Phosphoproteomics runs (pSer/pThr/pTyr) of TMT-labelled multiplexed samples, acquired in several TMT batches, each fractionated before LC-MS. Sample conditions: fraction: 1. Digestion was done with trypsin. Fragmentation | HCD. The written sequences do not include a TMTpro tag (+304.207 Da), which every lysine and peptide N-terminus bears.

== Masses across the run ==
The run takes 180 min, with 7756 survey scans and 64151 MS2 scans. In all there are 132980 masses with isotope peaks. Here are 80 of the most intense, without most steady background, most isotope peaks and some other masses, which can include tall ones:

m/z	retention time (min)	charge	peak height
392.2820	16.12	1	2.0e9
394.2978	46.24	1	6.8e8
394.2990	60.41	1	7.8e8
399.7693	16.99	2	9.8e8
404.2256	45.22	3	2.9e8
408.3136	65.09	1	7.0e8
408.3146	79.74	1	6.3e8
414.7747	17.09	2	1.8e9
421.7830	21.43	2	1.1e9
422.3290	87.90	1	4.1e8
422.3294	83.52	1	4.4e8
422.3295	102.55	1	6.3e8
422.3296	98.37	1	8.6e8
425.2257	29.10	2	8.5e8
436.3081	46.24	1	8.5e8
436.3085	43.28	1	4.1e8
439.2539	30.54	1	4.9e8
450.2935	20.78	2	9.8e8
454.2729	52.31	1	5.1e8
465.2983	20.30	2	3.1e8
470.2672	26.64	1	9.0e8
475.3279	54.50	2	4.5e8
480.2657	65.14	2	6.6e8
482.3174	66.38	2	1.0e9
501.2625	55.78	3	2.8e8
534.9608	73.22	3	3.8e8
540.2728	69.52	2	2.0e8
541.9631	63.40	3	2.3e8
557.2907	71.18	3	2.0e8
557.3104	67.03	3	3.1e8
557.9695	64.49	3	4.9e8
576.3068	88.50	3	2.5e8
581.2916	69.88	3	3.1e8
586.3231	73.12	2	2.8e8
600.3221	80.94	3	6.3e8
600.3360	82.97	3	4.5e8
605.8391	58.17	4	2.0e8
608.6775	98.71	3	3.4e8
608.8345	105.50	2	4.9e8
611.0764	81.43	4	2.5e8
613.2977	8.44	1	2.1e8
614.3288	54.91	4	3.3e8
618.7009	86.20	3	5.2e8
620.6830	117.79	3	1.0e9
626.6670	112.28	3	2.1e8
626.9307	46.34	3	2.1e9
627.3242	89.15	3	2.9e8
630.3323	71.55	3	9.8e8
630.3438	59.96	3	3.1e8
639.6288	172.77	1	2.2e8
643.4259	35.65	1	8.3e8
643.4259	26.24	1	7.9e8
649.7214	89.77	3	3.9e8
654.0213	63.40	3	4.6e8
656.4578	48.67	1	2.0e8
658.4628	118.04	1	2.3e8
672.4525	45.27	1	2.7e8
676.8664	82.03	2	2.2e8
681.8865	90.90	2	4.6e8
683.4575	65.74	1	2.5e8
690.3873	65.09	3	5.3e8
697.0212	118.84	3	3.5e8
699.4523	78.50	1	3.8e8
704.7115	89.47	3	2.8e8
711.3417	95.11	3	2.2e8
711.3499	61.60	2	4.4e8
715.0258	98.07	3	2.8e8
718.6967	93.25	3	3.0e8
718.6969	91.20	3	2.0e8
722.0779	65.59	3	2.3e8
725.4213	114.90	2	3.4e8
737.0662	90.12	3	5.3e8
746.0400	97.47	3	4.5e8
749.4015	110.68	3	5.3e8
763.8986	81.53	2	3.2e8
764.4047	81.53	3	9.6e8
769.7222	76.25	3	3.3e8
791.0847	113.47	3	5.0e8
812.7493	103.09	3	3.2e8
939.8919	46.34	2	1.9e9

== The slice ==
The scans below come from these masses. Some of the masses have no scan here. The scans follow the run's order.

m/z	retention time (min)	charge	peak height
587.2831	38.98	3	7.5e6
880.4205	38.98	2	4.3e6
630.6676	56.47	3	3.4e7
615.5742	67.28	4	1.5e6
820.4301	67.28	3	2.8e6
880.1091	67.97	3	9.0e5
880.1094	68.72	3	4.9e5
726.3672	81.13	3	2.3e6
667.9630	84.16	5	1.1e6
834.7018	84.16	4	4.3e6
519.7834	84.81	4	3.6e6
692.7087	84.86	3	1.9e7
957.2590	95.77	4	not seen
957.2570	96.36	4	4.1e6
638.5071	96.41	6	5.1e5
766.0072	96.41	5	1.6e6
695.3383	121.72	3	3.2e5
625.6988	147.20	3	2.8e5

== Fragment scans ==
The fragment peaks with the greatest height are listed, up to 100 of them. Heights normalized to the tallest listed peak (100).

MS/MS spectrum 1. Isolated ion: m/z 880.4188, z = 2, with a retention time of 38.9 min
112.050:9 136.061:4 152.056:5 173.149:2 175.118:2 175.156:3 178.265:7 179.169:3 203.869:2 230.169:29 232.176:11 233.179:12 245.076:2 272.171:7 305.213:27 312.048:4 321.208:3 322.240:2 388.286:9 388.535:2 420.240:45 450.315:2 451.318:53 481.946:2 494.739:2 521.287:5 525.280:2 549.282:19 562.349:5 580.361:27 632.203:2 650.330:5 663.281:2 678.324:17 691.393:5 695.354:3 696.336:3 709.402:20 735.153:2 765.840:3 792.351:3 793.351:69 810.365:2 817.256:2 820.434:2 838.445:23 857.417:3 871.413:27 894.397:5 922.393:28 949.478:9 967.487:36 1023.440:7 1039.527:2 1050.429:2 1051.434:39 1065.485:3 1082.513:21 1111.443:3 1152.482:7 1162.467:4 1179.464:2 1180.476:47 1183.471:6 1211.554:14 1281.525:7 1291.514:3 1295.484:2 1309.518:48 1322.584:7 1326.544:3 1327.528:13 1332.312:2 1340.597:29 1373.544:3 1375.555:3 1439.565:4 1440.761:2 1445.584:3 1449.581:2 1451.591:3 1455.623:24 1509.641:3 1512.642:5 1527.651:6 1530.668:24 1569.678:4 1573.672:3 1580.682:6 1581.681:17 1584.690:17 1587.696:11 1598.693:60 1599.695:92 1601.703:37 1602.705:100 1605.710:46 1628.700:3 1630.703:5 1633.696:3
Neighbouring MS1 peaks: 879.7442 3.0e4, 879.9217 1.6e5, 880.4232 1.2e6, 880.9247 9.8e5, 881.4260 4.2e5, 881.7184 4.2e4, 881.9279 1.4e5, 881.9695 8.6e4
Shortlist:
* DEEDEEEEK 0.99
What each peak is: 793.351 b4 | 451.318 y1 | 1309.518 b8 | 1180.476 b7 | 420.240 b1 | 1051.434 b6 | 967.487 y5 | 1340.597 y8 | 922.393 b5 | 305.213 whole tag | 580.361 y2 | 871.413 precursor-H2O^2 | 838.445 y4 | 1082.513 y6 | 709.402 y3 | 549.282 b2 | 678.324 b3 | 1211.554 y7 | 949.478 y5-H2O | 1023.440 a6 | 1152.482 a7 | 1281.525 a8 | 1322.584 y8-H2O | 691.393 y3-H2O | 894.397 a5 | 562.349 y2-H2O | 650.330 a3 | 521.287 a2 | 1162.467 b7-H2O | 1291.514 b8-H2O | 1065.485 y6-NH3 | 820.434 y4-H2O | 245.076 int ED

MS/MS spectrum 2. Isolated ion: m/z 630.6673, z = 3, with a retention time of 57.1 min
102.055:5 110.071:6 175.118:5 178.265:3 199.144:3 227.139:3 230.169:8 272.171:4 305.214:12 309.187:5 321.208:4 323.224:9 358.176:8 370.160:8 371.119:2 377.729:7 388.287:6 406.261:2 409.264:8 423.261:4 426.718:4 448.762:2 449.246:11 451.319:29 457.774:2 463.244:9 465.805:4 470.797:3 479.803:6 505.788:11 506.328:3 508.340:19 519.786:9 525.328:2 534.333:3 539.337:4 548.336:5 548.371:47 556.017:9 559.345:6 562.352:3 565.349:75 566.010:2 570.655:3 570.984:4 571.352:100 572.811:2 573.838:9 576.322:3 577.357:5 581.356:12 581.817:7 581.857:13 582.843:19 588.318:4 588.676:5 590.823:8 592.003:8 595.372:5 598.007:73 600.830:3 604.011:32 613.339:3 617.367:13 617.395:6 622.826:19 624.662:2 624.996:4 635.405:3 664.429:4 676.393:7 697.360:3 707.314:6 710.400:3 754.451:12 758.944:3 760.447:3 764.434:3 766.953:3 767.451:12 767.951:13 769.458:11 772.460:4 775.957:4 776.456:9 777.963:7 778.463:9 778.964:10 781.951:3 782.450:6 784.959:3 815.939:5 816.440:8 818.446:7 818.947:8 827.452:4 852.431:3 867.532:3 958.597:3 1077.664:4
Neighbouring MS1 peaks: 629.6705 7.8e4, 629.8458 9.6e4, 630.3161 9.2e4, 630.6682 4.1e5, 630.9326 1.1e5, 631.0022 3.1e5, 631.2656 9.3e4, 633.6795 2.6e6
Shortlist:
* SRS[Phospho]PIIHS[Phospho]PK 0.60
* S[Phospho]RSPIIHS[Phospho]PK 0.35
Localization is not certain.
What each peak is, taking the likeliest candidate: 598.007 precursor-H3PO4^3 | 548.371 y2 | 451.319 y1 | 622.826 b8-H3PO4^2 | 617.367 b3-H3PO4 | 305.214 whole tag | 754.451 y4-H3PO4 | 463.244 b5^2 | 519.786 b6^2 | 358.176 b3^2 | 377.729 y4-H3PO4^2 | 617.395 y3-H3PO4 | 110.071 immonium H | 309.187 b3-H3PO4^2 | 588.318 b7^2 | 426.718 y4^2 | 624.996 precursor-NH3^3 | 697.360 y3-H2O | 470.797 b6-H3PO4^2 | 867.532 y5-H3PO4 | 852.431 y4 | 624.662 precursor-H2O^3

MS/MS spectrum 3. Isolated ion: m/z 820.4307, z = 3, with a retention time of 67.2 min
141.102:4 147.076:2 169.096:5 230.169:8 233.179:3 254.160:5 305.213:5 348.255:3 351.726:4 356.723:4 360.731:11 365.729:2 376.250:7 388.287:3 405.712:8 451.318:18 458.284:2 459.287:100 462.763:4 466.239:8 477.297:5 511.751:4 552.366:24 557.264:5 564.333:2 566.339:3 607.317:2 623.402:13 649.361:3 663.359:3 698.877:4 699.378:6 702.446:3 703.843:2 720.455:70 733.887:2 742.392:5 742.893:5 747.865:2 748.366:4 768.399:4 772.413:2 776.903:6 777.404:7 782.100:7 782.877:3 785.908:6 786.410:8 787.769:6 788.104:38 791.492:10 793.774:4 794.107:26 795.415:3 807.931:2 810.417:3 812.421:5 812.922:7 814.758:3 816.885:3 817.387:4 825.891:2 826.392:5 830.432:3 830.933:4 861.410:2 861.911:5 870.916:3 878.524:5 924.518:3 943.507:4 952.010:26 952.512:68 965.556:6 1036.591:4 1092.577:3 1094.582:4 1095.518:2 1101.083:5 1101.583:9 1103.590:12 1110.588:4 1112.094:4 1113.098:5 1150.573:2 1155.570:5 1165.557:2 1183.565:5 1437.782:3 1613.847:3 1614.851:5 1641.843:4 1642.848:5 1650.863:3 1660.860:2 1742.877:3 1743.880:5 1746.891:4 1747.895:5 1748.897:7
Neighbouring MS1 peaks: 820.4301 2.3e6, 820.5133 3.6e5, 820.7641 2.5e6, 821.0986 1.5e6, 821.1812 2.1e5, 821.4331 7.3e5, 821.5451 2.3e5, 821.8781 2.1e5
Shortlist:
* AT[Phospho]PRPDSNSLASSAPATK 0.99
What each peak is: 459.287 b2-H3PO4 | 720.455 y4 | 952.010 y16^2 | 552.366 y2 | 451.318 y1 | 623.402 y3 | 360.731 y4^2 | 791.492 y5 | 405.712 b4^2 | 786.410 b13-H3PO4^2+i | 466.239 int PRPD | 777.404 y13^2+i | 376.250 b1 | 965.556 y7 | 785.908 b13-H3PO4^2 | 699.378 b11-H3PO4^2+i | 787.769 precursor-H3PO4^3 | 776.903 y13^2 | 305.213 whole tag | 1642.848 b14-H3PO4+i | 742.893 b12-H3PO4^2+i | 878.524 y6 | 742.392 b12-H3PO4^2 | 557.264 b2 | 169.096 int AP | 254.160 int PR | 698.877 b11-H3PO4^2 | 462.763 b6-H3PO4^2 | 351.726 y4-H2O^2 | 748.366 b11^2+i | 356.723 b4-H3PO4^2 | 1641.843 b14-H3PO4 | 768.399 y13-NH3^2 | 1036.591 y8 | 141.102 int AP-CO | 511.751 b6^2 | 663.359 b10-H3PO4^2 | 702.446 y4-H2O | 810.417 b4 | 348.255 a1 | 1437.782 y12 | 566.339 y9-H2O^2 | 814.758 precursor-NH3^3 | 924.518 b6-H3PO4 | 861.410 b14-H2O^2 | 747.865 b11^2 | 825.891 b13-H2O^2

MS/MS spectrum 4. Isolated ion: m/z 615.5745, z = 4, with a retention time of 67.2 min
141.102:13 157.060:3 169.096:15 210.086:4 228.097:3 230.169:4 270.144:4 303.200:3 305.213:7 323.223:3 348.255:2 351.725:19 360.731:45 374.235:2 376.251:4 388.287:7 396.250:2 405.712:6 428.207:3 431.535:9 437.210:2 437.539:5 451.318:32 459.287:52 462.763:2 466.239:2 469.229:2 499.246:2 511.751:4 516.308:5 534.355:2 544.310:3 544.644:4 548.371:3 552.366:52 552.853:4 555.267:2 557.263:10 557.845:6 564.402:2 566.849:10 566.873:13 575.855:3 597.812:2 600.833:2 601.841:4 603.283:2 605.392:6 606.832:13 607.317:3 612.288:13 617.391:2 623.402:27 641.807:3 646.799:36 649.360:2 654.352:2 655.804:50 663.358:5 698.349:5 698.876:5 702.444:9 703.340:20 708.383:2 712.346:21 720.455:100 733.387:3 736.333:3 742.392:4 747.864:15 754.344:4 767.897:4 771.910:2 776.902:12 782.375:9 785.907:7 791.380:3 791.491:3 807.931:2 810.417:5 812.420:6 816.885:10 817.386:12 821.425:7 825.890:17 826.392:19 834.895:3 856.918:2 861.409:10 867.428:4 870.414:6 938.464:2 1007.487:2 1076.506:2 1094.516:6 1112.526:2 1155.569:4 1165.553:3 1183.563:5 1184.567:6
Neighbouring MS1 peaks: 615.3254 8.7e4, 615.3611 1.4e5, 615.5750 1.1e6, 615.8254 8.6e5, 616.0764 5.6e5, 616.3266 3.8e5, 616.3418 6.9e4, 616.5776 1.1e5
Same neutral mass as scan 3, at another charge and at about the same time. Recurring here: scan 3's b11^2, y1, y2, y3, y4, y4^2, y5 and y13^2.
Shortlist:
* AT[Phospho]PRPDSNSLASSAPATK 0.99
What each peak is: 720.455 y4 | 552.366 y2 | 459.287 b2-H3PO4 | 655.804 b9^2 | 360.731 y4^2 | 646.799 b9-H2O^2 | 451.318 y1 | 623.402 y3 | 712.346 b10^2 | 703.340 b10-H2O^2 | 351.725 y4-H2O^2 | 826.392 b13-H2O^2+i | 825.890 b13-H2O^2 | 747.864 b11^2 | 169.096 int AP | 141.102 int AP-CO | 612.288 b8^2 | 776.902 y13^2 | 557.263 b2 | 861.409 b14-H2O^2 | 782.375 b12-H2O^2 | 702.444 y4-H2O | 821.425 b14-H3PO4^2 | 305.213 whole tag | 785.907 b13-H3PO4^2 | 405.712 b4^2 | 870.414 b14^2 | 605.392 y3-H2O | 810.417 b4 | 698.876 b11-H3PO4^2 | 663.358 b10-H3PO4^2 | 376.251 b1 | 767.897 y13-H2O^2 | 270.144 int PAT | 511.751 b6^2 | 742.392 b12-H3PO4^2 | 834.895 b13^2 | 303.200 y3-H2O^2 | 791.491 y5 | 791.380 b12^2 | 466.239 int PRPD | 534.355 y2-H2O | 555.267 b7^2 | 396.250 y5^2 | 603.283 b8-H2O^2 | 462.763 b6-H3PO4^2 | 348.255 a1

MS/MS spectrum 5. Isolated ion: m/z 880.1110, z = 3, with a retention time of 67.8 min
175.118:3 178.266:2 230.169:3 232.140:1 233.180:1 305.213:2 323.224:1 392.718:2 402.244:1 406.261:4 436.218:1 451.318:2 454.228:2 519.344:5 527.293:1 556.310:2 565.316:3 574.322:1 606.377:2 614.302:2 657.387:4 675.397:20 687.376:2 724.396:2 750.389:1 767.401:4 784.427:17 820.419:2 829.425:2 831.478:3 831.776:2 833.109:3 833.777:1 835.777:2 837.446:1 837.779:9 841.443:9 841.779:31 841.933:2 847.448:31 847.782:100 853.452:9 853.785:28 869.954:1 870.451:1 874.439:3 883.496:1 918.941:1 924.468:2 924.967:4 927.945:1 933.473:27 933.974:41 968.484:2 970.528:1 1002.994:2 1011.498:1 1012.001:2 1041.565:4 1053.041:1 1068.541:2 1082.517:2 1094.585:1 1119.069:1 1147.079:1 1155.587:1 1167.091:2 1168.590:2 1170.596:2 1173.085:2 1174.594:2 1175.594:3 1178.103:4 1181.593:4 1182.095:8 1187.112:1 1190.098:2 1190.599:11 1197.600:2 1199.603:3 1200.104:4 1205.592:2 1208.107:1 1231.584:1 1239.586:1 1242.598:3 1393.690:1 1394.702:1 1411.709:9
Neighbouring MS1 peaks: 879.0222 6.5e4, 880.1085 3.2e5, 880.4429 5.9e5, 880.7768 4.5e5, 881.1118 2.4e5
Shortlist:
* TLSS[Phospho]PSNRPSGEASVPPTSAVGR 0.95
What each peak is: 933.974 y19^2+i | 847.448 precursor-H3PO4^3 | 933.473 y19^2 | 675.397 b4-H3PO4 | 784.427 y8 | 519.344 b2 | 767.401 y8-NH3 | 406.261 b1 | 924.967 y19-NH3^2 | 1041.565 y11 | 874.439 precursor-NH3^3 | 175.118 y1 | 565.316 b8-H3PO4^2 | 687.376 y7 | 392.718 y8^2 | 1012.001 y21-H3PO4^2+i | 924.468 y19-H2O^2 | 614.302 b8^2 | 606.377 b3 | 305.213 whole tag | 454.228 int PPTSA | 829.425 b14-H3PO4^2 | 918.941 b15-H2O^2 | 970.528 y10 | 232.140 y2 | 750.389 b12-H3PO4^2 | 927.945 b15^2 | 1011.498 y21-H3PO4^2 | 883.496 y9 | 402.244 y4

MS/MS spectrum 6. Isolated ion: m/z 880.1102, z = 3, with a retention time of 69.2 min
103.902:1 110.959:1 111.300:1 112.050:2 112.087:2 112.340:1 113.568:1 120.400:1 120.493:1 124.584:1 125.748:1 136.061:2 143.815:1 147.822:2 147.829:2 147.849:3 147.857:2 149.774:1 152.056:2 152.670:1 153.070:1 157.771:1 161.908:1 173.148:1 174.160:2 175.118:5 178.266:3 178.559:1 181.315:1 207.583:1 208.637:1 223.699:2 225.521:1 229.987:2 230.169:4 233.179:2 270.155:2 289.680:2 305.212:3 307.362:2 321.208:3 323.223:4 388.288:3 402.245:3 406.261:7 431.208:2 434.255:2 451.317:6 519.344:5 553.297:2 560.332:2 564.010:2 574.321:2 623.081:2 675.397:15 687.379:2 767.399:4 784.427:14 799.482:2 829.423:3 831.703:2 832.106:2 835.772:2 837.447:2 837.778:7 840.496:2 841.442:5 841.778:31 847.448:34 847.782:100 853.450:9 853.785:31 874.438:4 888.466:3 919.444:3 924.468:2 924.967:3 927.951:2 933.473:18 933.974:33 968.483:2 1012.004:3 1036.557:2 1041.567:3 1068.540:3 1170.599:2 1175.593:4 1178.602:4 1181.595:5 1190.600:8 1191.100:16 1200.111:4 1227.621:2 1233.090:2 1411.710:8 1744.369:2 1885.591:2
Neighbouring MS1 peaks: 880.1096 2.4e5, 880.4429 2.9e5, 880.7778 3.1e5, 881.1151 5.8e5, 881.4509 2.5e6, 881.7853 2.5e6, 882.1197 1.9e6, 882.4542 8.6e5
The same precursor as scan 5. Recurring here: scan 5's b2, b15^2, y1, y4, y7, y8, y11 and y19^2.
Shortlist:
* TLSS[Phospho]PSNRPSGEASVPPTSAVGR 0.85
* TLS[Phospho]SPSNRPSGEASVPPTSAVGR 0.10
Localization is not certain.
What each peak is, taking the likeliest candidate: 847.782 precursor-H3PO4^3+i | 847.448 precursor-H3PO4^3 | 933.974 y19^2+i | 933.473 y19^2 | 675.397 b4-H3PO4 | 784.427 y8 | 1411.710 b10 | 406.261 b1 | 841.442 y17^2 | 519.344 b2 | 175.118 y1 | 767.399 y8-NH3 | 874.438 precursor-NH3^3 | 305.212 whole tag | 829.423 b14-H3PO4^2 | 924.967 y19-NH3^2 | 1041.567 y11 | 919.444 b15-NH3^2 | 402.245 y4 | 112.087 immonium R-NH3 | 1170.599 y12 | 924.468 y19-H2O^2 | 927.951 b15^2 | 1227.621 b8 | 687.379 y7 | 553.297 int PPTSAV

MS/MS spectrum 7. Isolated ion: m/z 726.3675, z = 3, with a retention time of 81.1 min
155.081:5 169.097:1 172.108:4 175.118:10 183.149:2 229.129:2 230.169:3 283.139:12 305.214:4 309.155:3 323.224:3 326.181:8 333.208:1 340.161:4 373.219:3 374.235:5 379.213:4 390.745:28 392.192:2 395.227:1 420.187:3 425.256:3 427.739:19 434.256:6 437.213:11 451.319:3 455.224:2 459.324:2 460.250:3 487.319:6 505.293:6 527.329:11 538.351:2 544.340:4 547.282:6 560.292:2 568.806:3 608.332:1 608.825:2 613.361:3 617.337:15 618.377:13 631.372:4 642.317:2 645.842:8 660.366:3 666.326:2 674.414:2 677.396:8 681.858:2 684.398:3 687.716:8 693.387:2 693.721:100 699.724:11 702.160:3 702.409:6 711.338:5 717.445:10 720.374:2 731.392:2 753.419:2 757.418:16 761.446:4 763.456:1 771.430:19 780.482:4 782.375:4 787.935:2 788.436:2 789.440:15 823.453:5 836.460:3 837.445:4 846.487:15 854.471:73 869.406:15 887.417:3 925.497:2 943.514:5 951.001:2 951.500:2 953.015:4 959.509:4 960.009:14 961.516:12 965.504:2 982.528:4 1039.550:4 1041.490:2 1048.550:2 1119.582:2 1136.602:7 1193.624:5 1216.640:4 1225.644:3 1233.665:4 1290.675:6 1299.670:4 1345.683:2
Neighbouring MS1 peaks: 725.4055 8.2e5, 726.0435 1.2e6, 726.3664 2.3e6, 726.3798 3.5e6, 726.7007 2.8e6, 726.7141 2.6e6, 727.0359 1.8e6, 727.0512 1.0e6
Shortlist:
* S[Phospho]IGSASPGPGQPPLSSPTR 0.70
* S[Phospho]LGSASPGPGQPPLSSPTR 0.30
The I/L forms fit the peaks equally well.
What each peak is, taking the likeliest candidate: 854.471 y8 | 427.739 y8^2 | 757.418 y7 | 789.440 b6-H3PO4 | 869.406 b6-H2O | 283.139 int PGQ | 437.213 int PGPGQ | 175.118 y1 | 645.842 y13^2 | 1136.602 y11 | 702.409 b5-H3PO4 | 547.282 y5 | 1290.675 y13 | 487.319 b2-H3PO4 | 1193.624 y12 | 943.514 b8-H3PO4 | 155.081 int PG | 711.338 b4-H2O | 379.213 y7^2 | 1039.550 y10 | 340.161 int GPGQ | 631.372 b4-H3PO4 | 982.528 y9 | 837.445 y8-NH3 | 305.214 whole tag | 544.340 b3-H3PO4 | 782.375 b5-H2O | 887.417 b6 | 460.250 y4 | 660.366 y6 | 1225.644 b11-H3PO4 | 309.155 int PGPG | 836.460 y8-H2O | 373.219 y3 | 568.806 y11^2 | 560.292 y11-NH3^2 | 1041.490 b8 | 642.317 b3 | 965.504 y9-NH3 | 1119.582 y11-NH3 | 395.227 int PPLS

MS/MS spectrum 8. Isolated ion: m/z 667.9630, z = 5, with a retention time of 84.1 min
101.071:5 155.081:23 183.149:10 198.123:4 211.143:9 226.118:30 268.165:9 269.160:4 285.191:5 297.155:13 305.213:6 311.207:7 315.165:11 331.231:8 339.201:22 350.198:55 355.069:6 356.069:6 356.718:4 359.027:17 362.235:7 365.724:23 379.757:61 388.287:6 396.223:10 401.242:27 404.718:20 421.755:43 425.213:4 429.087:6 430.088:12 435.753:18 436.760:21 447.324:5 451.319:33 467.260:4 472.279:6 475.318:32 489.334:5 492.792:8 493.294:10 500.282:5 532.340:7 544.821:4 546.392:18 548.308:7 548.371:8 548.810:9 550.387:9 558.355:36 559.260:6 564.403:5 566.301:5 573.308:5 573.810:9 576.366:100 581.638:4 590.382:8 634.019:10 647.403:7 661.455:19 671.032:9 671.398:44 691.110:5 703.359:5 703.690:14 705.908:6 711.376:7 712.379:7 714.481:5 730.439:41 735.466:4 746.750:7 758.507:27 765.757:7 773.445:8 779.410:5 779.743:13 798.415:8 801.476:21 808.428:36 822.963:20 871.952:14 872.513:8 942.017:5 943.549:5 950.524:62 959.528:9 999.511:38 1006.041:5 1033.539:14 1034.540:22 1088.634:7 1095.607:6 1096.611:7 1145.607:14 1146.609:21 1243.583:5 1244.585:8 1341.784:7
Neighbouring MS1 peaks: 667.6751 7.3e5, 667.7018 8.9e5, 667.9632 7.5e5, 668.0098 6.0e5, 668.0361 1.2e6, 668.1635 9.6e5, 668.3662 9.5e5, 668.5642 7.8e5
Shortlist:
* GLTPGAAAGPLQPSAPHS[Phospho]PRPQQGQVK 0.99
What each peak is: 576.366 b3 | 950.524 y15-H3PO4^2 | 671.398 y9^2 | 730.439 b5 | 999.511 y15^2 | 558.355 b3-H2O | 451.319 y1 | 475.318 b2 | 226.118 int PGA | 339.201 int PLQ | 801.476 b6 | 822.963 y12-H3PO4^2 | 871.952 y12^2 | 297.155 int PGAA | 779.743 y18^3+i | 396.223 int GPLQ | 550.387 y2 | 268.165 int GPL | 872.513 b7 | 548.371 a3 | 798.415 y19^3 | 1341.784 y9 | 1088.634 y7 | 362.235 b1 | 705.908 y10-H3PO4^2 | 305.213 whole tag | 943.549 b8 | 447.324 a2 | 101.071 immonium Q | 779.410 y18^3 | 581.638 y12^3 | 544.821 y7^2 | 735.466 y4 | 425.213 int PGAAAG

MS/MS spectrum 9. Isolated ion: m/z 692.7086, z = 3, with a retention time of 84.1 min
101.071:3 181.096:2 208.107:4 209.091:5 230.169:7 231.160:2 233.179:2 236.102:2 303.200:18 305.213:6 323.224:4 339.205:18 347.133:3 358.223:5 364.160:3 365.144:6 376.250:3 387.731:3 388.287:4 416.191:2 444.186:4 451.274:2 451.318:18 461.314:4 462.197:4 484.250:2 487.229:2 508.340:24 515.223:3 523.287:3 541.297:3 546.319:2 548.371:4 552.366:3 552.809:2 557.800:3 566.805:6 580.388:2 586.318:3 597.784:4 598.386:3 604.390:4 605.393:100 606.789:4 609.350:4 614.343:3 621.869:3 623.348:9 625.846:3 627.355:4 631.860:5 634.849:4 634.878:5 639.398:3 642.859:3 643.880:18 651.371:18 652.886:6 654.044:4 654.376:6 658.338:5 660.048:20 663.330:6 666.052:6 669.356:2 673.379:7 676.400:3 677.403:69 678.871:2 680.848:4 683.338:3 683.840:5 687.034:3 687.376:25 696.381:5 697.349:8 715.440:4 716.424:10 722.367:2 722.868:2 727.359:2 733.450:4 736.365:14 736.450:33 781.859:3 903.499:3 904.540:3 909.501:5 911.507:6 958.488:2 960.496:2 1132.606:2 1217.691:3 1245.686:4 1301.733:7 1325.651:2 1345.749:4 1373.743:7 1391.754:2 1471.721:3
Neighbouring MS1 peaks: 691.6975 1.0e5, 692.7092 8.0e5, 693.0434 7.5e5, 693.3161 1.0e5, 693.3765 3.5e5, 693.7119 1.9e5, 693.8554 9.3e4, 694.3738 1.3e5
Shortlist:
* RFS[Phospho]PPSSSLQPGK 0.99
What each peak is: 605.393 y3 | 677.403 b3-H3PO4 | 687.376 b10-H3PO4^2 | 508.340 y2 | 660.048 precursor-H3PO4^3 | 339.205 b3-H3PO4^2 | 451.318 y1 | 303.200 y3^2 | 651.371 y10^2 | 736.365 b10^2 | 716.424 y4-NH3 | 623.348 b9-H3PO4^2 | 1373.743 b10-H3PO4 | 1301.733 y10 | 663.330 b9-H2O^2 | 566.805 b8-H3PO4^2 | 305.213 whole tag | 606.789 b8-H2O^2 | 461.314 b1 | 733.450 y4 | 715.440 y4-H2O | 1245.686 b9-H3PO4 | 1471.721 b10 | 101.071 immonium Q | 687.034 precursor-NH3^3 | 523.287 b7-H3PO4^2 | 387.731 b4-H3PO4^2 | 642.859 y10-NH3^2 | 1132.606 b8-H3PO4 | 580.388 a2 | 727.359 b10-H2O^2 | 231.160 b1^2 | 1325.651 b9-H2O

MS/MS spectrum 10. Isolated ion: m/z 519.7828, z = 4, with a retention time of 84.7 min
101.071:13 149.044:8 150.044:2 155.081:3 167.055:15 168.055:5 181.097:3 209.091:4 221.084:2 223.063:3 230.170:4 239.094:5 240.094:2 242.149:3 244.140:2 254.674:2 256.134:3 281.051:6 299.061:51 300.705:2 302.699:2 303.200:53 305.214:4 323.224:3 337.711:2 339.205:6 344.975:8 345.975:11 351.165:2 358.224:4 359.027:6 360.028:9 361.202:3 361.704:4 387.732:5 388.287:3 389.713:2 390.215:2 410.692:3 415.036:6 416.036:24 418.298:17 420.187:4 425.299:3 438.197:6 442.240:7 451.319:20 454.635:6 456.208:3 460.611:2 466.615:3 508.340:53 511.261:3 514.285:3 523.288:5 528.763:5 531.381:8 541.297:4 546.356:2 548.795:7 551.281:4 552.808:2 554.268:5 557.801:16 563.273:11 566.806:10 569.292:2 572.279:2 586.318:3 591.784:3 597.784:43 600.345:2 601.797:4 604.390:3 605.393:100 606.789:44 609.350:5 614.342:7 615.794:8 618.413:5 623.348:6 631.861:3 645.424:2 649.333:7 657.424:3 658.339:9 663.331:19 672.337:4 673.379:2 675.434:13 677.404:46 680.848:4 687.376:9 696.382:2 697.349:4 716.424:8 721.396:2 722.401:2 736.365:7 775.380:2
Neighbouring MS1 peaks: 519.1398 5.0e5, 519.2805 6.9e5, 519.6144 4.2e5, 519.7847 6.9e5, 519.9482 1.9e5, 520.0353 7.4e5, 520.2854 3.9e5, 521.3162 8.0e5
Same neutral mass as scan 9, in a different charge state. The peaks in common include scan 9's b10^2, y1, y2, y3 and y3^2.
Shortlist:
* RFS[Phospho]PPSSSLQPGK 0.95
What each peak is: 605.393 y3 | 303.200 y3^2 | 508.340 y2 | 677.404 b3-H3PO4 | 606.789 b8-H2O^2 | 451.319 y1 | 663.331 b9-H2O^2 | 101.071 immonium Q | 563.273 b7-H2O^2 | 566.806 b8-H3PO4^2 | 687.376 b10-H3PO4^2 | 615.794 b8^2 | 716.424 y4-NH3 | 736.365 b10^2 | 623.348 b9-H3PO4^2 | 339.205 b3-H3PO4^2 | 387.732 b4-H3PO4^2 | 523.288 b7-H3PO4^2 | 528.763 b6^2 | 305.214 whole tag | 672.337 b9^2 | 155.081 int PG | 456.208 int PPSSS | 242.149 int LQ | 572.279 b7^2 | 775.380 b3 | 569.292 int PPSSSL | 254.674 y2^2

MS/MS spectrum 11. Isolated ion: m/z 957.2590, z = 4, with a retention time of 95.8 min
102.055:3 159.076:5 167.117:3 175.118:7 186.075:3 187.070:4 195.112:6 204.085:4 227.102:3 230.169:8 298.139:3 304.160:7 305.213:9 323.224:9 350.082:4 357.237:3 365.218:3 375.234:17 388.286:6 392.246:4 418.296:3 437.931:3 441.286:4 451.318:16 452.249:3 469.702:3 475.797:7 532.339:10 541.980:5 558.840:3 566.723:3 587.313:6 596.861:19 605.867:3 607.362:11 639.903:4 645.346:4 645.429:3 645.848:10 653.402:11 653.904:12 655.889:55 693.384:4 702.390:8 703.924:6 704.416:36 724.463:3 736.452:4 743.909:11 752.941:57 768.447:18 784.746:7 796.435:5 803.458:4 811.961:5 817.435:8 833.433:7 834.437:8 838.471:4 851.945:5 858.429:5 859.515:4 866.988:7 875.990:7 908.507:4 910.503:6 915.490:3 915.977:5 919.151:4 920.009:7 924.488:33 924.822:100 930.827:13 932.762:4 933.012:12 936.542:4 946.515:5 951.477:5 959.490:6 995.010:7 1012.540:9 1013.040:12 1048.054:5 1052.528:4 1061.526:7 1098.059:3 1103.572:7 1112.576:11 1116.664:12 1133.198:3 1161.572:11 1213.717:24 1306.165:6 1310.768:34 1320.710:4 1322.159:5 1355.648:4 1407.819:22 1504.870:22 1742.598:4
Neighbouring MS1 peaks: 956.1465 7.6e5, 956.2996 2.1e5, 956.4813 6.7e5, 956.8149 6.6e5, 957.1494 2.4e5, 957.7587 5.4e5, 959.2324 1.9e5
Shortlist:
* SKGS[Phospho]LEITESQSADAEPPPPPKPDLSR 0.95
* S[Phospho]KGSLEITESQSADAEPPPPPKPDLSR 0.05
Localization is not certain.
What each peak is, taking the likeliest candidate: 752.941 y11^2 | 655.889 y9^2 | 704.416 y10^2 | 1310.768 y9 | 1213.717 y8 | 1504.870 y11 | 1407.819 y10 | 596.861 b6-H3PO4^2 | 768.447 b9-H3PO4^2 | 375.234 y3 | 1013.040 b14-H3PO4^2+i | 933.012 precursor-H3PO4^4+i | 653.904 b7-H3PO4^2+i | 1116.664 y7 | 607.362 y8^2 | 1112.576 b16-H3PO4^2 | 1161.572 b16^2 | 743.909 b8-H2O^2 | 653.402 b7-H3PO4^2 | 532.339 b5-H3PO4^2 | 645.848 b6^2 | 1012.540 b14-H3PO4^2 | 305.213 whole tag | 702.390 b7^2 | 817.435 b9^2 | 875.990 b11-H3PO4^2 | 175.118 y1 | 475.797 b4-H3PO4^2 | 1061.526 b14^2 | 995.010 b13-H2O^2 | 959.490 b12-H2O^2 | 587.313 y5 | 703.924 b8-H3PO4^2 | 195.112 int PP | 1048.054 b15-H3PO4^2 | 159.076 int SA | 851.945 b10-H2O^2 | 915.977 b11-H2O^2 | 811.961 b10-H3PO4^2 | 932.762 precursor-H3PO4^4 | 936.542 int PPPKPD | 187.070 int AD | 392.246 b1 | 693.384 b7-H2O^2 | 441.286 b3^2 | 1052.528 b14-H2O^2 | 724.463 int PPPK | 227.102 int EP | 298.139 int AEP | 167.117 int PP-CO | 558.840 y7^2 | 102.055 immonium E

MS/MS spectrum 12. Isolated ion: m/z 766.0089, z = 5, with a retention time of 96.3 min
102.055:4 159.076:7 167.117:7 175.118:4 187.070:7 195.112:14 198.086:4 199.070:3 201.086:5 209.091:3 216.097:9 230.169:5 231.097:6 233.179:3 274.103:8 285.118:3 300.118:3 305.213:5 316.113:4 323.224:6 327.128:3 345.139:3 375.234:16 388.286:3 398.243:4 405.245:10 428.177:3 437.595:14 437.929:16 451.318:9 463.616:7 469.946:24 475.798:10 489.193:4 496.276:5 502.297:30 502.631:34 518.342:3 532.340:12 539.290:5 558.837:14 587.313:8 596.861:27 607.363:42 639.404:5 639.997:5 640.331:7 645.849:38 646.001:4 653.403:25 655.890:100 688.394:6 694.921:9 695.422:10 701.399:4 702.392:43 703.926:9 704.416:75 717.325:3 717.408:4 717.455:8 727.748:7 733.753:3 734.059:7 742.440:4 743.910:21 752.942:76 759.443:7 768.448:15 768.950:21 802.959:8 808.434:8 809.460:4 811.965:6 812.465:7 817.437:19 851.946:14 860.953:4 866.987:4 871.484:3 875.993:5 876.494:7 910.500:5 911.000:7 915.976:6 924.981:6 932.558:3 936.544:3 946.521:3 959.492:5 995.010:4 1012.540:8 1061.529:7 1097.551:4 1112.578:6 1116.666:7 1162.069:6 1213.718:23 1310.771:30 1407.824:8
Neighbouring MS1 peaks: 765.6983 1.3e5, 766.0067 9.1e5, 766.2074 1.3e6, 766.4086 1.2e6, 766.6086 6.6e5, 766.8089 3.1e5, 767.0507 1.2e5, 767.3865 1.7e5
The same neutral mass as scan 11, at another charge and at about the same time. A modification may sit on another residue here, which would move the fragments between the two sites. The peaks in common include that scan's y7^2, y8, y8^2, y9, y9^2, y10, y10^2 and y11^2.
Shortlist:
* S[Phospho]KGSLEITESQSADAEPPPPPKPDLSR 0.50
* SKGS[Phospho]LEITESQSADAEPPPPPKPDLSR 0.45
Localization is not certain.
What each peak is, taking the likeliest candidate: 655.890 y9^2 | 752.942 y11^2 | 704.416 y10^2 | 702.392 b7^2 | 607.363 y8^2 | 645.849 b6^2 | 502.631 y11^3+i | 1310.771 y9 | 502.297 y11^3 | 596.861 b6-H3PO4^2 | 653.403 b7-H3PO4^2 | 469.946 y10^3 | 1213.718 y8 | 743.910 b8-H2O^2 | 768.950 b9-H3PO4^2+i | 817.437 b9^2 | 437.929 y9^3+i | 375.234 y3 | 768.448 b9-H3PO4^2 | 195.112 int PP | 851.946 b10-H2O^2 | 558.837 y7^2 | 437.595 y9^3 | 532.340 b5-H3PO4^2 | 405.245 y8^3 | 475.798 b4-H3PO4^2 | 703.926 b8-H3PO4^2 | 216.097 int SQ | 1407.824 y10 | 274.103 int SAD | 1012.540 b14-H3PO4^2 | 808.434 b9-H2O^2 | 587.313 y5 | 911.000 y14^2+i | 1116.666 y7 | 167.117 int PP-CO | 1061.529 b14^2 | 876.494 b11-H3PO4^2+i | 159.076 int SA | 187.070 int AD | 812.465 b10-H3PO4^2+i | 924.981 b11^2 | 811.965 b10-H3PO4^2 | 1112.578 b16-H3PO4^2 | 915.976 b11-H2O^2 | 231.097 int TE | 875.993 b11-H3PO4^2 | 201.086 int AE | 910.500 y14^2 | 305.213 whole tag | 959.492 b12-H2O^2 | 198.086 int SQ-H2O | 102.055 immonium E | 860.953 b10^2 | 995.010 b13-H2O^2 | 742.440 int PKPD | 175.118 y1 | 316.113 int DAE | 345.139 int ESQ | 327.128 int ESQ-H2O | 936.544 int PPPKPD

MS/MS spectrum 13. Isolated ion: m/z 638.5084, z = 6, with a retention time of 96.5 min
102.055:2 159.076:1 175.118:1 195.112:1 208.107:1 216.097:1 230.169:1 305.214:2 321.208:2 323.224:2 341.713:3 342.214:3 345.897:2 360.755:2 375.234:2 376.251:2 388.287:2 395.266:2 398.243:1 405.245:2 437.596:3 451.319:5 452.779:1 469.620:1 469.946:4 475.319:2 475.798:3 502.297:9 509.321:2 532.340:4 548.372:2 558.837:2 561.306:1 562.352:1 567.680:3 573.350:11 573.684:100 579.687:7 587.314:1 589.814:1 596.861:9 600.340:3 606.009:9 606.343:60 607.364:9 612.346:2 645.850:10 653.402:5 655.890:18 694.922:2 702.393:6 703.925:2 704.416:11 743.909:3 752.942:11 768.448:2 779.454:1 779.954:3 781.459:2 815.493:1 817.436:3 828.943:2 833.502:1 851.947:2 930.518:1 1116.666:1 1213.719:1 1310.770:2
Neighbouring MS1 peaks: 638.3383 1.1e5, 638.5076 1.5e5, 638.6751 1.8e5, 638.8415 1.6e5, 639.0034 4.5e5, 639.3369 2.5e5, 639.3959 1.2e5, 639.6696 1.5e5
The same neutral mass as scan 11, in a different charge state. Recurring here: that scan's y7, y7^2, y8, y8^2, y9, y9^2, y10^2 and y11^2.
Shortlist:
* SKGS[Phospho]LEITESQSADAEPPPPPKPDLSR 0.55
* S[Phospho]KGSLEITESQSADAEPPPPPKPDLSR 0.40
Localization is not certain.
What each peak is, taking the likeliest candidate: 655.890 y9^2 | 752.942 y11^2 | 704.416 y10^2 | 645.850 b6^2 | 502.297 y11^3 | 596.861 b6-H3PO4^2 | 607.364 y8^2 | 702.393 b7^2 | 653.402 b7-H3PO4^2 | 532.340 b5-H3PO4^2 | 469.946 y10^3 | 437.596 y9^3 | 817.436 b9^2 | 743.909 b8-H2O^2 | 475.798 b4-H3PO4^2 | 558.837 y7^2 | 102.055 immonium E | 1310.770 y9 | 768.448 b9-H3PO4^2 | 405.245 y8^3 | 851.947 b10-H2O^2 | 375.234 y3 | 305.214 whole tag | 703.925 b8-H3PO4^2 | 1213.719 y8 | 1116.666 y7 | 587.314 y5 | 175.118 y1

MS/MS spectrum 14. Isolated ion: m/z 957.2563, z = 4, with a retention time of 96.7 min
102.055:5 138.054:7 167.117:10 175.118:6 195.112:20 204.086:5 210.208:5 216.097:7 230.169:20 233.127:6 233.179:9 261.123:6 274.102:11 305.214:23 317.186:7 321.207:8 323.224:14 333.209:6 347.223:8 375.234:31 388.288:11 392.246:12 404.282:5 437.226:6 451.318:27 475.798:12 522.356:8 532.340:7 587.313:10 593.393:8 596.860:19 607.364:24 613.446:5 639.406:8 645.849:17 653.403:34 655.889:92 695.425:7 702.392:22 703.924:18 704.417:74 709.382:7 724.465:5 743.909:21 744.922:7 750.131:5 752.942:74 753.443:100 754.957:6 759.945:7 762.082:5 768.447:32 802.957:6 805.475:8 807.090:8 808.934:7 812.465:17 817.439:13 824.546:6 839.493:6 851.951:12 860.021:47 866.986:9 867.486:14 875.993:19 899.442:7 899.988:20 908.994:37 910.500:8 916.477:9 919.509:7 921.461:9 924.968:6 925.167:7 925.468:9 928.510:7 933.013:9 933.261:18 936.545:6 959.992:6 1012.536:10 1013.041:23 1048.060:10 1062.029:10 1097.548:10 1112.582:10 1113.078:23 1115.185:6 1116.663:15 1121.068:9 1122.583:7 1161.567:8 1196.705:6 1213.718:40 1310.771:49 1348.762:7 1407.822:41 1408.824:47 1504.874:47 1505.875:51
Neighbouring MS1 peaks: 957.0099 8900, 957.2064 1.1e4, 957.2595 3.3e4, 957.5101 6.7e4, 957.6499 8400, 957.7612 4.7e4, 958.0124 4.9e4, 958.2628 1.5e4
Same precursor as scan 11. Shared peaks include scan 11's y8, y8^2, y9, y9^2, y10, y10^2, y11 and y11^2.
Shortlist:
* SKGS[Phospho]LEITESQSADAEPPPPPKPDLSR 0.95
What each peak is: 753.443 y11^2+i | 655.889 y9^2 | 752.942 y11^2 | 704.417 y10^2 | 1505.875 y11+i | 1310.771 y9 | 1408.824 y10+i | 1504.874 y11 | 1407.822 y10 | 1213.718 y8 | 653.403 b7-H3PO4^2 | 768.447 b9-H3PO4^2 | 375.234 y3 | 607.364 y8^2 | 1113.078 b16-H3PO4^2+i | 305.214 whole tag | 1013.041 b14-H3PO4^2+i | 702.392 b7^2 | 743.909 b8-H2O^2 | 195.112 int PP | 596.860 b6-H3PO4^2 | 875.993 b11-H3PO4^2 | 703.924 b8-H3PO4^2 | 645.849 b6^2 | 1116.663 y7 | 817.439 b9^2 | 851.951 b10-H2O^2 | 392.246 b1 | 475.798 b4-H3PO4^2 | 274.102 int SAD | 1012.536 b14-H3PO4^2 | 587.313 y5 | 1048.060 b15-H3PO4^2 | 1112.582 b16-H3PO4^2 | 167.117 int PP-CO | 910.500 y14^2 | 1161.567 b16^2 | 919.509 b12-H3PO4^2 | 532.340 b5-H3PO4^2 | 216.097 int SQ | 959.992 b12-NH3^2 | 175.118 y1 | 936.545 int PPPKPD | 839.493 int PPKPD | 824.546 b2 | 102.055 immonium E | 724.465 int PPPK

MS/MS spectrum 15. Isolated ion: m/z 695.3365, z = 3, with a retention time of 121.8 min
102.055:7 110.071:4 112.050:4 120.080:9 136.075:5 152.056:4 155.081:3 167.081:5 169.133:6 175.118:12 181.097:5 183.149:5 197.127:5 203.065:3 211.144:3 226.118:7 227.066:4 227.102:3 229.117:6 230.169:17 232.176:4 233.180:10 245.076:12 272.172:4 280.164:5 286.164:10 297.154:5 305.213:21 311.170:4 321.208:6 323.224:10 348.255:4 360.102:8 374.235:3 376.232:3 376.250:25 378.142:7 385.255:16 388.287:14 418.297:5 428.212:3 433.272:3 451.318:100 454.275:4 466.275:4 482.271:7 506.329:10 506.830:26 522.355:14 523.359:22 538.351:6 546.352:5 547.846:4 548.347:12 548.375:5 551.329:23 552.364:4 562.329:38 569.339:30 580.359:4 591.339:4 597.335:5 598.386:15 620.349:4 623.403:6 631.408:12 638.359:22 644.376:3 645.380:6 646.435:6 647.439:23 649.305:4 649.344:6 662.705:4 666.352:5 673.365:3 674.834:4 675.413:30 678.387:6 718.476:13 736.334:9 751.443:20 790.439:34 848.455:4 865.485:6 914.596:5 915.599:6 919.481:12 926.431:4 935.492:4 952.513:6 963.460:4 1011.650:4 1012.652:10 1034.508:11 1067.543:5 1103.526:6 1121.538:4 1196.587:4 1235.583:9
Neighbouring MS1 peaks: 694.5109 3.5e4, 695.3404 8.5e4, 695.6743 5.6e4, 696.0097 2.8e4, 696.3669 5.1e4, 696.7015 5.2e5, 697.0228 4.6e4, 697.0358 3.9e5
Shortlist:
* AWLDEDSNLSPS[Phospho]PLR 0.80
* AWLDEDSNLS[Phospho]PSPLR 0.15
Localization is not certain.
What each peak is, taking the likeliest candidate: 562.329 b2 | 790.439 b4 | 675.413 b3 | 376.250 b1 | 551.329 y5-H3PO4 | 638.359 y6-H3PO4 | 305.213 whole tag | 751.443 y7-H3PO4 | 385.255 y3 | 919.481 b5 | 175.118 y1 | 1034.508 b6 | 736.334 y6 | 1235.583 b8 | 360.102 int DED | 102.055 immonium E | 378.142 int S[Phospho]PL | 1103.526 b7-H2O | 865.485 y8-H3PO4 | 952.513 y9-H3PO4 | 1067.543 y10-H3PO4 | 963.460 y8 | 1121.538 b7 | 1196.587 y11-H3PO4 | 649.305 y5 | 348.255 a1 | 454.275 y4-H3PO4

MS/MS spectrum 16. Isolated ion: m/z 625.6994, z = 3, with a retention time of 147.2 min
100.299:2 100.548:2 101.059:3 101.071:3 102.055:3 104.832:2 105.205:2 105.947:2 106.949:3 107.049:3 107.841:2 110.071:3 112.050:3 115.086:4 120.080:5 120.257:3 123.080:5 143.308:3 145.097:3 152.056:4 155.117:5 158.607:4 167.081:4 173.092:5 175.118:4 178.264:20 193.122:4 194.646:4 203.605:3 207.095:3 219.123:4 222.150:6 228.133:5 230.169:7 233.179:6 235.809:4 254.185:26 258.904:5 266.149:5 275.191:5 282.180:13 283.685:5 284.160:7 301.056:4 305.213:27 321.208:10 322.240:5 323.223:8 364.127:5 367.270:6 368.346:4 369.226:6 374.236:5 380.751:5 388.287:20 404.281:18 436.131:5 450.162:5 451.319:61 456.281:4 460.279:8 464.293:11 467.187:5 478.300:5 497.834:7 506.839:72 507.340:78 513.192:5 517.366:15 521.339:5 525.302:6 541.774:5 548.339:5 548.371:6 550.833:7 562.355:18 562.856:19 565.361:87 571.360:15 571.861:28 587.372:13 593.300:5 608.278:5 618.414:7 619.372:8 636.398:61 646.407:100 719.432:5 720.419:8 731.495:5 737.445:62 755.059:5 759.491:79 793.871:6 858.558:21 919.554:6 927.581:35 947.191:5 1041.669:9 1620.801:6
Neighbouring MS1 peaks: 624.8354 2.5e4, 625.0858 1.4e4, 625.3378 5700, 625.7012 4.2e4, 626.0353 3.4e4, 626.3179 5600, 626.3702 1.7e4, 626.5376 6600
Shortlist:
* VLELVS[Phospho]ITANK 0.99
What each peak is: 646.407 b3 | 565.361 y2 | 759.491 b4 | 737.445 y4 | 636.398 y3 | 451.319 y1 | 927.581 b6-H3PO4 | 305.213 whole tag | 858.558 b5 | 404.281 b1 | 517.366 b2 | 720.419 y4-NH3 | 619.372 y3-NH3 | 460.279 y6-H3PO4^2 | 618.414 a3 | 919.554 y6-H3PO4 | 369.226 y4^2 | 719.432 y4-H2O | 548.339 y2-NH3 | 173.092 int TA | 731.495 a4 | 145.097 int TA-CO | 102.055 immonium E

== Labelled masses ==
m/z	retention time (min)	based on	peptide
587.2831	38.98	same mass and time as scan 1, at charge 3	DEEDEEEEK
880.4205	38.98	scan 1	DEEDEEEEK
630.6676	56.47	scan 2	SRS[Phospho]PIIHS[Phospho]PK (site uncertain)
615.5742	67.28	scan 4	AT[Phospho]PRPDSNSLASSAPATK
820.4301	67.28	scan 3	AT[Phospho]PRPDSNSLASSAPATK
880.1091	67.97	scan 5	TLSS[Phospho]PSNRPSGEASVPPTSAVGR
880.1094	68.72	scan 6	TLSS[Phospho]PSNRPSGEASVPPTSAVGR (site uncertain)
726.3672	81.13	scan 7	S[Phospho]IGSASPGPGQPPLSSPTR (I or L uncertain)
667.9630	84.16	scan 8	GLTPGAAAGPLQPSAPHS[Phospho]PRPQQGQVK
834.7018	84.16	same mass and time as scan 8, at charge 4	GLTPGAAAGPLQPSAPHS[Phospho]PRPQQGQVK
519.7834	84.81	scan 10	RFS[Phospho]PPSSSLQPGK
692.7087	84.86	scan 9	RFS[Phospho]PPSSSLQPGK
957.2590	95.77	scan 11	SKGS[Phospho]LEITESQSADAEPPPPPKPDLSR (site uncertain)
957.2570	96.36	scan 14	SKGS[Phospho]LEITESQSADAEPPPPPKPDLSR
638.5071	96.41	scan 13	SKGS[Phospho]LEITESQSADAEPPPPPKPDLSR (site uncertain)
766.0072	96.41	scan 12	S[Phospho]KGSLEITESQSADAEPPPPPKPDLSR (site uncertain)
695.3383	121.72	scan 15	AWLDEDSNLSPS[Phospho]PLR (site uncertain)
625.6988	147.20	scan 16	VLELVS[Phospho]ITANK